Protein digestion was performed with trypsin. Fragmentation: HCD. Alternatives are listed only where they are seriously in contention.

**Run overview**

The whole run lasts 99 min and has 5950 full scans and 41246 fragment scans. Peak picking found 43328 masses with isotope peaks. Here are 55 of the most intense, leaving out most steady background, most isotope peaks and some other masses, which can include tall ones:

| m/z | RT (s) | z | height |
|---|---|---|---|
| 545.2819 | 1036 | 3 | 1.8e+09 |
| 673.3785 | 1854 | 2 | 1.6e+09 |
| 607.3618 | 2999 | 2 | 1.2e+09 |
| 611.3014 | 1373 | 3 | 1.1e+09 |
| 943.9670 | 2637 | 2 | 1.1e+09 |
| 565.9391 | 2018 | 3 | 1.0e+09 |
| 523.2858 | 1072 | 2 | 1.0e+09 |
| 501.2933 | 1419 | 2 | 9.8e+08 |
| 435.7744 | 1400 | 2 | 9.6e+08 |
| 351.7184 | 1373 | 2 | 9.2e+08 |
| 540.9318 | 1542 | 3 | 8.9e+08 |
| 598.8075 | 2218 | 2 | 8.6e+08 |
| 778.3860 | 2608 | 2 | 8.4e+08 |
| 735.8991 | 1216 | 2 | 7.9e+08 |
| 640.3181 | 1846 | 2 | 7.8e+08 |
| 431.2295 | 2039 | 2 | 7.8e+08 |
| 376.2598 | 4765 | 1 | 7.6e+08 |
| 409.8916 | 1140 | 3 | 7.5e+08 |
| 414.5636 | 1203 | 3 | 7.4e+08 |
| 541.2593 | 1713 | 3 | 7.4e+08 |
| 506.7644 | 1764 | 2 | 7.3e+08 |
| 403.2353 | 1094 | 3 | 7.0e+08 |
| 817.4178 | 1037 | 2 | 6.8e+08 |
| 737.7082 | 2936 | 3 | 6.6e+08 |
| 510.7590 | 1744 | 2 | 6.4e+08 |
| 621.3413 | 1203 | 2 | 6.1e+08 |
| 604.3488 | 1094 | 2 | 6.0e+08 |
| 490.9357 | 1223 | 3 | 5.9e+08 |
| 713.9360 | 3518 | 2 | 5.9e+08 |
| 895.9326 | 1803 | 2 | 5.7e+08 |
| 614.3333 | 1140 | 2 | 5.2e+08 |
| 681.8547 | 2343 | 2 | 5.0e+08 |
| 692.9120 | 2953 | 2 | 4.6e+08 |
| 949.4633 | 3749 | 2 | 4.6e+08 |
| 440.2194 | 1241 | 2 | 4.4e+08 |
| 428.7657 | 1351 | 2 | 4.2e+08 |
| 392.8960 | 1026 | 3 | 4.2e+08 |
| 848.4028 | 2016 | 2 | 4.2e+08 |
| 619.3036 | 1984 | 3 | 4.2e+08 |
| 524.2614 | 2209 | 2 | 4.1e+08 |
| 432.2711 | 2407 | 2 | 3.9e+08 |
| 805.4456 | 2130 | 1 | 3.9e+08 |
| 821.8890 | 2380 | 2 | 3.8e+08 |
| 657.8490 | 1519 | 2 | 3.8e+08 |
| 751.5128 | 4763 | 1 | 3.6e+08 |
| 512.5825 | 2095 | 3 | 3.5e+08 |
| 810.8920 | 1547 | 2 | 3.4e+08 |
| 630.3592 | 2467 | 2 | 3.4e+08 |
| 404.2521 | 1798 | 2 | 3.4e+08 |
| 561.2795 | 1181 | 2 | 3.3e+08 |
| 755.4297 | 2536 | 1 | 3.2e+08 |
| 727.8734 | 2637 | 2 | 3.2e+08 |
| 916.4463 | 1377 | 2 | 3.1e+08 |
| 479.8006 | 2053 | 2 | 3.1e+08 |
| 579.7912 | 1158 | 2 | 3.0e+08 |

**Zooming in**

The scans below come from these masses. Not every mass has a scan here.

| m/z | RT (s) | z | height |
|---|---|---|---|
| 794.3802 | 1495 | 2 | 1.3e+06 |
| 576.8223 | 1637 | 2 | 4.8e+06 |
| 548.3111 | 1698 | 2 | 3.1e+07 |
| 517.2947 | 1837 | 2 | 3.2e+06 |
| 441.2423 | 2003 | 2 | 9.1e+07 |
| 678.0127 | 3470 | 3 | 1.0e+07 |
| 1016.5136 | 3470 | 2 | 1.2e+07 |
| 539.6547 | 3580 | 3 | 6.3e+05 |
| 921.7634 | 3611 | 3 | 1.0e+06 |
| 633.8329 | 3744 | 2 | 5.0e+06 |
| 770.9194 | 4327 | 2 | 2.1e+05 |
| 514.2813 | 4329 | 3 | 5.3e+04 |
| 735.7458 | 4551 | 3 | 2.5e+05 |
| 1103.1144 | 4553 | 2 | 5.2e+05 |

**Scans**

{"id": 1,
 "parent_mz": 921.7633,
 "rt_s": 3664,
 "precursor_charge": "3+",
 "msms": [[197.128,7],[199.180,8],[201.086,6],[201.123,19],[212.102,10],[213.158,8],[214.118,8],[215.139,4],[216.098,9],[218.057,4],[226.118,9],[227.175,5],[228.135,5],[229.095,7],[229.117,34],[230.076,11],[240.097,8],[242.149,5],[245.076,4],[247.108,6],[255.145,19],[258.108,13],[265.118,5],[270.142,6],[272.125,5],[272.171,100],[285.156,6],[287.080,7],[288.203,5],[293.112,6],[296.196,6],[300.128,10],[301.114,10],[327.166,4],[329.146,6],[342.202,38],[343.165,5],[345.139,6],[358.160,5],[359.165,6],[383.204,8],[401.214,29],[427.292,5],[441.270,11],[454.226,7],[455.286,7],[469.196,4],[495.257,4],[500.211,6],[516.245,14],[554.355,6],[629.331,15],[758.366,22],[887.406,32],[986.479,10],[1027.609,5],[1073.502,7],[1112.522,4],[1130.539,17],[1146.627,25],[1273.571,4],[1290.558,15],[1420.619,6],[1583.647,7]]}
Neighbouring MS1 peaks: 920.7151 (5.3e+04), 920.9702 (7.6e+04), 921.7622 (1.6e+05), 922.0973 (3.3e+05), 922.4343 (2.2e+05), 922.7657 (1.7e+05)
Labelled peaks:
- 199.180: internal IL-CO
- 201.086: internal AE
- 201.123: a2+
- 213.158: internal LV
- 214.118: internal VN
- 218.057: internal C[Carbamidomethyl]G
- 227.175: internal IL
- 229.095: internal NN
- 229.117: b2+
- 240.097: internal EQ-H2O
- 245.076: internal DE
- 255.145: y2-NH3+
- 258.108: internal EQ
- 265.118: internal YE-CO
- 272.125: internal AAE
- 272.171: y2+
- 293.112: internal YE
- 300.128: internal NNA
- 329.146: internal AEQ
- 342.202: b3+
- 358.160: internal VEE
- 383.204: y3-H2O+
- 401.214: y3+
- 427.292: a4+
- 441.270: internal DILV
- 455.286: b4+
- 516.245: y4+
- 554.355: b5+
- 629.331: y5+
- 758.366: y6+
- 887.406: y7+
- 986.479: y8+
- 1073.502: y9+
- 1112.522: y10-H2O+
- 1130.539: y10+
- 1290.558: y11+
Call: IDILVNNAAEQYEC[Carbamidomethyl]GSVEEIDEPR (almost certain)

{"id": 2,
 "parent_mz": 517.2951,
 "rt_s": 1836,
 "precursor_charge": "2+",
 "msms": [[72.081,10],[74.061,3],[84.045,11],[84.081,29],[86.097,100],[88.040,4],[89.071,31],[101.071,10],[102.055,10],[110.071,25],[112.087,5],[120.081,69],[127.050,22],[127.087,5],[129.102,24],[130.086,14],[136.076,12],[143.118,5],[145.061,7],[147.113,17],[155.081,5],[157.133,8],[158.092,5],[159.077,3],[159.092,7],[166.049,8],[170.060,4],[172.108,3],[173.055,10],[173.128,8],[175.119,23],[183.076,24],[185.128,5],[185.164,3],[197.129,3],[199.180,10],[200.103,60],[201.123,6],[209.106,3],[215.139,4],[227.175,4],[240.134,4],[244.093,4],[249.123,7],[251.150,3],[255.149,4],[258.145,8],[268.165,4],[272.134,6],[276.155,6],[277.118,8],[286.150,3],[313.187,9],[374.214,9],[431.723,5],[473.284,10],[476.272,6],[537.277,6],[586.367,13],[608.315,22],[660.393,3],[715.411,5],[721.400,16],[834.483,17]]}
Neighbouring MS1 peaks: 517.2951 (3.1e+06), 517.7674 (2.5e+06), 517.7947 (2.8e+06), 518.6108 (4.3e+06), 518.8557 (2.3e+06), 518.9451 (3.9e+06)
Labelled peaks:
- 74.061: imm. T
- 84.045: imm. Q-NH3
- 86.097: imm. L/I
- 101.071: imm. Q
- 112.087: imm. R-NH3
- 120.081: imm. F
- 157.133: internal IA-CO
- 158.092: y1-NH3+
- 172.108: a2+
- 175.119: y1+
- 183.076: b2-NH3+
- 185.128: internal IA
- 199.180: internal LI-CO
- 200.103: b2+
- 227.175: internal LI
- 249.123: internal TF
- 272.134: y2-NH3+
- 313.187: b3+
- 537.277: y4+
- 608.315: y5+
- 721.400: y6+
- 834.483: y7+
Call: AQLIATFNR (almost certain)

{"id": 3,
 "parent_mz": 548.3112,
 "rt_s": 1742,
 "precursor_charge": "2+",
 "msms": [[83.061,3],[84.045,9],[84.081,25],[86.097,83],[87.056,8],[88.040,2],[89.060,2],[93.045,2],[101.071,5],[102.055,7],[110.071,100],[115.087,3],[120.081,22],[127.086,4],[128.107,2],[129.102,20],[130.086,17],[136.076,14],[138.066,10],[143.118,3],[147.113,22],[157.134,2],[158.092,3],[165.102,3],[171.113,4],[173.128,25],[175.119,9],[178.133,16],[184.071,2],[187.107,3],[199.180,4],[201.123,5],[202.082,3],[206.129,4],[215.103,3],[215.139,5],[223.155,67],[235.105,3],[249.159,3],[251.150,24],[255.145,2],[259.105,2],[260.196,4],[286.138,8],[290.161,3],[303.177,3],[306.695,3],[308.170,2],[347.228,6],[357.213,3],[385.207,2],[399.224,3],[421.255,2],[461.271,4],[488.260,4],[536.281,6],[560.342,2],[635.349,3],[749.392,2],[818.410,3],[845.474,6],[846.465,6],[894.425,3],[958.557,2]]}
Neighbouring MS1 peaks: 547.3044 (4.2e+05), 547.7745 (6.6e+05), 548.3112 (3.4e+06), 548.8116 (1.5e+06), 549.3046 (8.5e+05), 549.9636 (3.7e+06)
Labelled peaks:
- 84.081: imm. K-NH3
- 86.097: imm. L/I
- 87.056: imm. N
- 88.040: imm. D
- 110.071: imm. H
- 129.102: y1-H2O+
- 130.086: y1-NH3+
- 143.118: internal IG-CO
- 147.113: y1+
- 171.113: internal IG
- 173.128: internal SI-CO
- 184.071: internal NS-H2O
- 187.107: internal DV-CO
- 201.123: internal SI
- 202.082: internal NS
- 215.103: internal DV
- 223.155: a2+
- 251.150: b2+
- 260.196: y2+
- 286.138: internal GID
- 290.161: b3-H2O+
- 308.170: b3+
- 347.228: y3+
- 385.207: internal GIDV
- 399.224: internal IGID
- 421.255: b4+
- 461.271: y4+
- 536.281: b5+
- 560.342: y5+
- 635.349: b6+
- 749.392: b7+
- 818.410: b8-H2O+
- 845.474: y8+
- 958.557: y9+
Call: HIGIDVNSIK (almost certain)

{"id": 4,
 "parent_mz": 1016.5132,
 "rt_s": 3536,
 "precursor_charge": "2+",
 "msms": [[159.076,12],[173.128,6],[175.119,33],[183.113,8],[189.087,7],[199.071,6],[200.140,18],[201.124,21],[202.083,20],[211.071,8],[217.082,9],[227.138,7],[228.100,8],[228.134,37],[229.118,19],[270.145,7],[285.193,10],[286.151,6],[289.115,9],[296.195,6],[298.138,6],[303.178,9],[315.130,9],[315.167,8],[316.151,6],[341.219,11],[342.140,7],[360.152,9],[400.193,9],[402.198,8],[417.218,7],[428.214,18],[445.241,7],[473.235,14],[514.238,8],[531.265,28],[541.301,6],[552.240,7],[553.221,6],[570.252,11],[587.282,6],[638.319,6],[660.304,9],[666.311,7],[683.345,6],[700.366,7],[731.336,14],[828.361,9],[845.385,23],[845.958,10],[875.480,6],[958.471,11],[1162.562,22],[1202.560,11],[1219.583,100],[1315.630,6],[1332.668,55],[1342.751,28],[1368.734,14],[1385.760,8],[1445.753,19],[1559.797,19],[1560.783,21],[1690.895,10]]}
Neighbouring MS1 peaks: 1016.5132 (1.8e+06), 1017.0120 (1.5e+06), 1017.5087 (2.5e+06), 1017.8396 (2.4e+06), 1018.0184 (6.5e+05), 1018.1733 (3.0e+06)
Labelled peaks:
- 159.076: b2+
- 175.119: y1+
- 200.140: internal NL-CO
- 202.083: internal SN
- 228.100: b3-H2O+
- 228.134: internal NL
- 286.151: y2-NH3+
- 289.115: internal SSN
- 303.178: y2+
- 315.130: internal NAE
- 315.167: internal SNL
- 341.219: internal LNL
- 342.140: b4-H2O+
- 360.152: b4+
- 400.193: y3-NH3+
- 402.198: internal SSNL
- 417.218: y3+
- 428.214: internal INAE
- 445.241: a5+
- 473.235: b5+
- 514.238: y4-NH3+
- 531.265: y4+
- 570.252: b6-NH3+
- 587.282: b6+
- 660.304: y5+
- 700.366: b7+
- 828.361: y7-NH3+
- 845.385: y7+
- 958.471: y8+
- 1162.562: y10+
- 1202.560: y11-NH3+
- 1219.583: y11+
- 1315.630: y12-NH3+
- 1332.668: y12+
- 1445.753: y13+
- 1559.797: y14+
Call: ASSNLNLLGFGINAENNQR (almost certain)

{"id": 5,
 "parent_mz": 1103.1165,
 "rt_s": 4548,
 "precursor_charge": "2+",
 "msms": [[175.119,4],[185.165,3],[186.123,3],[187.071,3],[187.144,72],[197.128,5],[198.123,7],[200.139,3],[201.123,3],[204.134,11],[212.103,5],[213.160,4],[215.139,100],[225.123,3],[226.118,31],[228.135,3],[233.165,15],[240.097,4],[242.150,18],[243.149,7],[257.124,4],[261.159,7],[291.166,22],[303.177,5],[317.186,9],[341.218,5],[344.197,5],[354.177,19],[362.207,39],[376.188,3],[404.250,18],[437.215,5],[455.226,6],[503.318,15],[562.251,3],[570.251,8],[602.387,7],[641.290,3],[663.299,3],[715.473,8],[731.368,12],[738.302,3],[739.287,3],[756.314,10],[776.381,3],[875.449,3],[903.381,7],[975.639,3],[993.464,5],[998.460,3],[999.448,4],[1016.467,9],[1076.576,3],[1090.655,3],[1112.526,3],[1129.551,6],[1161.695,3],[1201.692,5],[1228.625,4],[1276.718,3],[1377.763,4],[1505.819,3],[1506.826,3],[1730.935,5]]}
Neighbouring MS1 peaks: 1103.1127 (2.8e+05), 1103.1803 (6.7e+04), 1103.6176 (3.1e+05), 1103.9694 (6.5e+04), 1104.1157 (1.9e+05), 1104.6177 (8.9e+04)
Labelled peaks:
- 185.165: internal LV-CO
- 186.123: y2-H2O+
- 187.071: internal DA
- 187.144: a2+
- 197.128: b2-H2O+
- 198.123: internal PQ-CO
- 201.123: internal LS
- 204.134: y2+
- 213.160: internal LV
- 215.139: b2+
- 226.118: internal PQ
- 233.165: internal IF-CO
- 257.124: internal QQ
- 261.159: internal IF
- 291.166: y3+
- 344.197: b3-H2O+
- 354.177: internal PQQ
- 362.207: b3+
- 376.188: internal DFI
- 404.250: y4+
- 455.226: internal PQQT
- 503.318: y5+
- 570.251: internal PQQTD
- 602.387: y6+
- 641.290: internal PQQTDA
- 715.473: y7+
- 1090.655: y10+
- 1161.695: y11+
- 1276.718: y12+
- 1377.763: y13+
- 1505.819: y14+
- 1506.826: y14+ iso1
- 1730.935: y16+
Call: TIFLPQQTDADFILVVLSGK (almost certain)

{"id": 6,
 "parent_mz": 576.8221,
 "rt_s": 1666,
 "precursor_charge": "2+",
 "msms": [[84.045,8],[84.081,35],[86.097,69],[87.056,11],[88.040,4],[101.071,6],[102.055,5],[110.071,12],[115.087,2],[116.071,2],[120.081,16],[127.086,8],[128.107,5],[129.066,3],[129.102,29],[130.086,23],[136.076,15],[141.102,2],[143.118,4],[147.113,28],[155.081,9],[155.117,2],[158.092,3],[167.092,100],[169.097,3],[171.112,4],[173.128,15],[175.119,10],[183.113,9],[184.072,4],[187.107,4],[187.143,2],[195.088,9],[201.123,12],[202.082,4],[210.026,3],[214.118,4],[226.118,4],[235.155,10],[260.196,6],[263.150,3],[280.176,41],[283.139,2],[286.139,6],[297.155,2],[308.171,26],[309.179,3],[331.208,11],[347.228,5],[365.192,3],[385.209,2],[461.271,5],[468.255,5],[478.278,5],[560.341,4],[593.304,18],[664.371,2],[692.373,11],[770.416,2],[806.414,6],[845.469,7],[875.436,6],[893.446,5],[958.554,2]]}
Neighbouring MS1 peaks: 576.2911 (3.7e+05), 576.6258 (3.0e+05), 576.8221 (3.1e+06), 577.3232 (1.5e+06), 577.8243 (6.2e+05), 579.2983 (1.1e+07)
Compared with scan 3, this peptide measures about 57.02 Da heavier. Recurring here: scan 3's y1+, y2+, y3+, y4+, y5+, y8+ and y9+. Moved by the same mass: that scan's b2+ to 308.171, b3+ to 365.192, b4+ to 478.278, b5+ to 593.304, b6+ to 692.373.
Labelled peaks:
- 84.081: imm. K-NH3
- 86.097: imm. L/I
- 87.056: imm. N
- 88.040: imm. D
- 110.071: imm. H
- 129.102: y1-H2O+
- 130.086: y1-NH3+
- 143.118: internal IG-CO
- 147.113: y1+
- 167.092: a1+
- 171.112: internal IG
- 173.128: internal SI-CO
- 183.113: internal SI-H2O
- 184.072: internal NS-H2O
- 201.123: internal SI
- 202.082: internal NS
- 214.118: internal VN
- 260.196: y2+
- 280.176: a2+
- 286.139: internal GID
- 297.155: b5++
- 308.171: b2+
- 347.228: y3+
- 365.192: b3+
- 385.209: internal GIDV
- 461.271: y4+
- 478.278: b4+
- 560.341: y5+
- 593.304: b5+
- 692.373: b6+
- 806.414: b7+
- 845.469: y8+
- 875.436: b8-H2O+
- 893.446: b8+
- 958.554: y9+
Call: H[Carbamidomethyl]IGIDVNSIK (about even); alternatively [Carbamidomethyl]-HIGIDVNSIK (less likely)
The site of the modification is ambiguous.

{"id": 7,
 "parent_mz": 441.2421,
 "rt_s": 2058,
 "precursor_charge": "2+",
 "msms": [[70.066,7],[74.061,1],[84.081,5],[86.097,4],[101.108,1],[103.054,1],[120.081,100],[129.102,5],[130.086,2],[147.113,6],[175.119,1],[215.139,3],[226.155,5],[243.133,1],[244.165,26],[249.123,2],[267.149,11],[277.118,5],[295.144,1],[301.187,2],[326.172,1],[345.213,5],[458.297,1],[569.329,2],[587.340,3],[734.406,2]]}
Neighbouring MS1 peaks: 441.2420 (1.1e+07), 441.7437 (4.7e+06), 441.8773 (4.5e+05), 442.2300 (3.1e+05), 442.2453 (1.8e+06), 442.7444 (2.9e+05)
Labelled peaks:
- 70.066: imm. P
- 74.061: imm. T
- 84.081: imm. K-NH3
- 86.097: imm. L/I
- 101.108: imm. K
- 120.081: imm. F
- 129.102: y1-H2O+
- 130.086: y1-NH3+
- 147.113: y1+
- 215.139: internal IT
- 226.155: y2-H2O+
- 243.133: internal EI
- 244.165: y2+
- 249.123: internal FE-CO
- 267.149: a2+
- 277.118: internal FE
- 295.144: b2+
- 345.213: y3+
- 458.297: y4+
- 569.329: y5-H2O+
- 587.340: y5+
- 734.406: y6+
Call: FFEITPK (almost certain)

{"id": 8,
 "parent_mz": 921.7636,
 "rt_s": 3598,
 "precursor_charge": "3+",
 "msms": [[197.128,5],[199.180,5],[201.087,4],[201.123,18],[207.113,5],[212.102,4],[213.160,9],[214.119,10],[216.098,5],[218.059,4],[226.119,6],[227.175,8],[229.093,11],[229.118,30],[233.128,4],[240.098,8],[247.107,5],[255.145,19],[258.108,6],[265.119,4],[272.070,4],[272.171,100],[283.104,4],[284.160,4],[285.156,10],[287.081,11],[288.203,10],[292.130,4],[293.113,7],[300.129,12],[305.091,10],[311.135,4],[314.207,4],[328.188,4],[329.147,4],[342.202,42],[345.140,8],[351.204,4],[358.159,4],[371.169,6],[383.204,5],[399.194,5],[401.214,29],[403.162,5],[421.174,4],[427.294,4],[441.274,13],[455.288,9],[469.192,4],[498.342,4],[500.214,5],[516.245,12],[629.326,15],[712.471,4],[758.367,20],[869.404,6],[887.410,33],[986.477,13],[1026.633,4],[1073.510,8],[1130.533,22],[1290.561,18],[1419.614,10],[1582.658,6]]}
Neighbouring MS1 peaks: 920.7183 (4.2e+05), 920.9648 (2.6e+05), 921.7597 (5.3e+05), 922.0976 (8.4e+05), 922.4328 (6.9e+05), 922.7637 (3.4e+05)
The same precursor as scan 1. Recurring here: that scan's y4+, y5+, y6+, y7+, y8+, y9+, y10+ and y11+.
Labelled peaks:
- 199.180: internal IL-CO
- 201.087: internal AE
- 201.123: a2+
- 213.160: internal LV
- 214.119: internal VN
- 218.059: internal C[Carbamidomethyl]G
- 227.175: internal IL
- 229.093: internal NN
- 229.118: b2+
- 240.098: internal EQ-H2O
- 255.145: y2-NH3+
- 258.108: internal EQ
- 265.119: internal YE-CO
- 272.171: y2+
- 287.081: internal C[Carbamidomethyl]GS-H2O
- 292.130: internal QY
- 293.113: internal YE
- 300.129: internal NNA
- 305.091: internal C[Carbamidomethyl]GS
- 311.135: internal AEQ-H2O
- 314.207: a3+
- 329.147: internal AEQ
- 342.202: b3+
- 358.159: internal VEE
- 371.169: internal NNAA
- 383.204: y3-H2O+
- 401.214: y3+
- 403.162: internal EQY-H2O
- 421.174: internal EQY
- 427.294: a4+
- 441.274: internal DILV
- 455.288: b4+
- 516.245: y4+
- 629.326: y5+
- 758.367: y6+
- 869.404: y7-H2O+
- 887.410: y7+
- 986.477: y8+
- 1073.510: y9+
- 1130.533: y10+
- 1290.561: y11+
- 1419.614: y12+
- 1582.658: y13+
Call: IDILVNNAAEQYEC[Carbamidomethyl]GSVEEIDEPR (almost certain)

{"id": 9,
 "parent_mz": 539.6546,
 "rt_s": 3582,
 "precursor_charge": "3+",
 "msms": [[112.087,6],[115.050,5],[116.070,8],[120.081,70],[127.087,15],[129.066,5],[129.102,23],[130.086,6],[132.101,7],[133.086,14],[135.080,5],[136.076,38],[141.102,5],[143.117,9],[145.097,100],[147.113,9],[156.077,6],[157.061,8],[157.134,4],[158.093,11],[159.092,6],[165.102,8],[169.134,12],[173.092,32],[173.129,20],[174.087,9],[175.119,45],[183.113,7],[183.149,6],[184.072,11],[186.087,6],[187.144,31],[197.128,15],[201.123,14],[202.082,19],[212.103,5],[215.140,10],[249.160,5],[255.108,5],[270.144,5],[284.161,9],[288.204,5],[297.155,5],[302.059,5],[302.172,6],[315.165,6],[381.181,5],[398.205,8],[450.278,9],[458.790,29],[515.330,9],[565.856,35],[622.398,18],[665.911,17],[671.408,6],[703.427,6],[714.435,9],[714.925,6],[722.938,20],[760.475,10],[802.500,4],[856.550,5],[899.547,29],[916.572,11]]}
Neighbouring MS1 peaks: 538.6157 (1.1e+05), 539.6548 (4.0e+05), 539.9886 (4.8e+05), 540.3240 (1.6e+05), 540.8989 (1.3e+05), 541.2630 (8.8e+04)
Labelled peaks:
- 112.087: imm. R-NH3
- 136.076: imm. Y
- 145.097: a2+
- 158.093: y1-NH3+
- 169.134: internal PV-CO
- 173.092: b2+
- 173.129: internal SL-CO
- 174.087: internal NS-CO
- 175.119: y1+
- 183.113: internal SL-H2O
- 184.072: internal NS-H2O
- 186.087: internal AN
- 187.144: internal LT-CO
- 197.128: internal PV
- 201.123: internal SL
- 202.082: internal NS
- 215.140: internal LT
- 284.161: internal SLT-H2O
- 288.204: y2+
- 297.155: internal NSL-H2O
- 302.172: internal SLT
- 315.165: internal NSL
- 450.278: y7-NH3++
- 458.790: y7++
- 515.330: y8++
- 565.856: y9++
- 622.398: y10++
- 665.911: y11++
- 703.427: y5-NH3+
- 722.938: y12++
- 802.500: y6-NH3+
- 899.547: y7-NH3+
- 916.572: y7+
Call: TANSLTLPVLRYLR (almost certain)

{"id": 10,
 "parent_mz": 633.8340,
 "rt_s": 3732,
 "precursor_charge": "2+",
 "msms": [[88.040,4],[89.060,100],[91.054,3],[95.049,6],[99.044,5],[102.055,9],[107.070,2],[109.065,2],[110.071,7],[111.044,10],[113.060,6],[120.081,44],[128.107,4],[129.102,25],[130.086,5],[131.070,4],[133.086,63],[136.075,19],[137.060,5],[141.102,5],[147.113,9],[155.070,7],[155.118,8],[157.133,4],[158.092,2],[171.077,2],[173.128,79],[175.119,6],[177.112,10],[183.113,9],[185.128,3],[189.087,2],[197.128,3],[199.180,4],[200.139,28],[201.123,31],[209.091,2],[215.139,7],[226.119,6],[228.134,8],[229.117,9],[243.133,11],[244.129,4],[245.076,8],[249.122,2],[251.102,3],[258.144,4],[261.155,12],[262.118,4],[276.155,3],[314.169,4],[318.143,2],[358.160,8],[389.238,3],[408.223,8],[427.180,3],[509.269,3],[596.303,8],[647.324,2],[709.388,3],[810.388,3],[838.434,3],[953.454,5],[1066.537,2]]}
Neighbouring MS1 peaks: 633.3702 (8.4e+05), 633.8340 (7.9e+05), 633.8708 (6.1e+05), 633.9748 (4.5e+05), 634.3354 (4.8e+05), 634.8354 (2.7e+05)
Labelled peaks:
- 88.040: imm. D
- 102.055: imm. E
- 120.081: imm. F
- 129.102: y1-H2O+
- 130.086: y1-NH3+
- 147.113: y1+
- 173.128: a2+
- 183.113: b2-H2O+
- 201.123: b2+
- 244.129: y2-NH3+
- 261.155: y2+
- 358.160: internal LDE
- 408.223: y3+
- 509.269: y4+
- 596.303: y5+
- 709.388: y6+
- 838.434: y7+
- 953.454: y8+
- 1066.537: y9+
Call: SLLDELSTFNK (almost certain)

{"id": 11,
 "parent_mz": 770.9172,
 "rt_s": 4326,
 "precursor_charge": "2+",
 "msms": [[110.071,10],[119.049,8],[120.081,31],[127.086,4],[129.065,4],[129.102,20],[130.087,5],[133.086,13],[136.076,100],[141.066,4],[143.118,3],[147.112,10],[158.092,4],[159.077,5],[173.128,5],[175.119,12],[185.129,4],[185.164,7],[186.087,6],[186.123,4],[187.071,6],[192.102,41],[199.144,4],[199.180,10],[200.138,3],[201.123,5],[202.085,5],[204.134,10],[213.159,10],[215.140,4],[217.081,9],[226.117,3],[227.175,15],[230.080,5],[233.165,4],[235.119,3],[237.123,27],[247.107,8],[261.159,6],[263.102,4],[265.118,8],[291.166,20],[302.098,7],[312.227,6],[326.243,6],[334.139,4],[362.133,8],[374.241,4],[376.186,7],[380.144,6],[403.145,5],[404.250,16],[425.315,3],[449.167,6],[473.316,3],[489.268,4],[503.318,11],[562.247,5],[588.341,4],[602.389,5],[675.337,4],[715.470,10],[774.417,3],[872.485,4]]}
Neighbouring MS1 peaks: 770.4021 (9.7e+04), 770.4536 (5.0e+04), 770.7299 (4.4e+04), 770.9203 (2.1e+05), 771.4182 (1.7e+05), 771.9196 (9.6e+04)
Labelled peaks:
- 120.081: imm. F
- 129.102: y1-H2O+
- 130.087: y1-NH3+
- 136.076: imm. Y
- 147.112: y1+
- 159.077: internal DA-CO
- 173.128: internal LS-CO
- 185.164: internal LV-CO
- 186.123: y2-H2O+
- 187.071: internal DA
- 199.144: internal VV
- 199.180: internal IL-CO
- 201.123: internal LS
- 204.134: y2+
- 213.159: internal LV
- 217.081: internal TD
- 227.175: internal IL
- 233.165: internal FI-CO
- 237.123: a2+
- 247.107: b2-H2O+
- 261.159: internal FI
- 263.102: internal DF
- 265.118: b2+
- 291.166: y3+
- 302.098: internal DAD
- 312.227: internal LVV
- 326.243: internal ILV
- 334.139: internal ADF
- 362.133: b3-H2O+
- 374.241: internal FIL
- 376.186: internal DFI
- 380.144: b3+
- 403.145: internal TDAD
- 404.250: y4+
- 425.315: internal ILVV
- 449.167: internal DADF
- 489.268: internal DFIL
- 503.318: y5+
- 602.389: y6+
- 715.470: y7+
Call: YTDADFILVVLSGK (almost certain)

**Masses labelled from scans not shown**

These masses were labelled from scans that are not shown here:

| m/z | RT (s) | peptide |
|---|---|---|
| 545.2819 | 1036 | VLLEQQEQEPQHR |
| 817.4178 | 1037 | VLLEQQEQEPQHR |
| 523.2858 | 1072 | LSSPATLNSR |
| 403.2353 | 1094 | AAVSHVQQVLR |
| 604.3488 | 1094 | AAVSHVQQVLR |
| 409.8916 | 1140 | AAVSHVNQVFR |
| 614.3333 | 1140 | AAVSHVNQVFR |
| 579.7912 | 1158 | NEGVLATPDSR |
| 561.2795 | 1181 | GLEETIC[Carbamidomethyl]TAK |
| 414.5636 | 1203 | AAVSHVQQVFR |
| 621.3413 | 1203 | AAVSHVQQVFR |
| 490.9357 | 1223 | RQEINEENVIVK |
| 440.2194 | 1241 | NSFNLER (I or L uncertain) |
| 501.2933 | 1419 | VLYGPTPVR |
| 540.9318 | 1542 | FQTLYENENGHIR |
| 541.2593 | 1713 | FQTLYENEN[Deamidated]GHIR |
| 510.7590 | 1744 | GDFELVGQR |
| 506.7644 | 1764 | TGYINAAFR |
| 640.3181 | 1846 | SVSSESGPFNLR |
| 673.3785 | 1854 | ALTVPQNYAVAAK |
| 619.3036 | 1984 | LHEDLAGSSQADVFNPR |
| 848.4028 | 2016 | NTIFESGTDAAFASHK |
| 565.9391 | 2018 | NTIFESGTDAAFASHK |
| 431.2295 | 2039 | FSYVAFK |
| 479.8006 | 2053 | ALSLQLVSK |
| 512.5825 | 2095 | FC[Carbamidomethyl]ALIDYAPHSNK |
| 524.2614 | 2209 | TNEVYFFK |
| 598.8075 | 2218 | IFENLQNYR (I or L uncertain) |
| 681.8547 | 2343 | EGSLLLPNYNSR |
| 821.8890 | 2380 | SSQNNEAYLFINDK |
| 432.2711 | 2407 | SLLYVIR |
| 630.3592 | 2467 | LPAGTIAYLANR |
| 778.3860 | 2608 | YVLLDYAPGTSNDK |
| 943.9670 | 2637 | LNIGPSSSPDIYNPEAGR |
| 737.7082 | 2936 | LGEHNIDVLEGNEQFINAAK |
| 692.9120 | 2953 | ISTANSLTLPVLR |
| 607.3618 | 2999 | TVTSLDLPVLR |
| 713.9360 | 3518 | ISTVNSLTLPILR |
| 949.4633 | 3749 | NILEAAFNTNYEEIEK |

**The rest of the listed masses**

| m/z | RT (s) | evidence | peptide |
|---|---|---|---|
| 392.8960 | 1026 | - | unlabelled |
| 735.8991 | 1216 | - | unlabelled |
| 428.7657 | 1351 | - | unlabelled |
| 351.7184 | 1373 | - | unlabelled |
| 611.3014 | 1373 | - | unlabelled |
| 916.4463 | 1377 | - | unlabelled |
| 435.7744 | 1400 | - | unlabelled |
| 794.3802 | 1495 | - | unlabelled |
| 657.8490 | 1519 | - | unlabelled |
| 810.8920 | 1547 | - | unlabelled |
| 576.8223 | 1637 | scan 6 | H[Carbamidomethyl]IGIDVNSIK (site uncertain) |
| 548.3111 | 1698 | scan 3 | HIGIDVNSIK |
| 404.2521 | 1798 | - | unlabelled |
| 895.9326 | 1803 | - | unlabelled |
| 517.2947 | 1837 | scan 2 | AQLIATFNR |
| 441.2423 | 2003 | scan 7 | FFEITPK |
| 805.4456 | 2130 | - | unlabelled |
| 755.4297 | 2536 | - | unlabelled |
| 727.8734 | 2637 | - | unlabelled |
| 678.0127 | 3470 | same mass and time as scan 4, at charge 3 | ASSNLNLLGFGINAENNQR |
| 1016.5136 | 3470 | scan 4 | ASSNLNLLGFGINAENNQR |
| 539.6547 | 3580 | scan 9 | TANSLTLPVLRYLR |
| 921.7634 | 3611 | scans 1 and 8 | IDILVNNAAEQYEC[Carbamidomethyl]GSVEEIDEPR |
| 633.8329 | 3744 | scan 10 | SLLDELSTFNK |
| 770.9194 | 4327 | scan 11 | YTDADFILVVLSGK |
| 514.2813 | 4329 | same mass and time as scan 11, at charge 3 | YTDADFILVVLSGK |
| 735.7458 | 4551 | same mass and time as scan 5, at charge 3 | TIFLPQQTDADFILVVLSGK |
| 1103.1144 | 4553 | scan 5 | TIFLPQQTDADFILVVLSGK |
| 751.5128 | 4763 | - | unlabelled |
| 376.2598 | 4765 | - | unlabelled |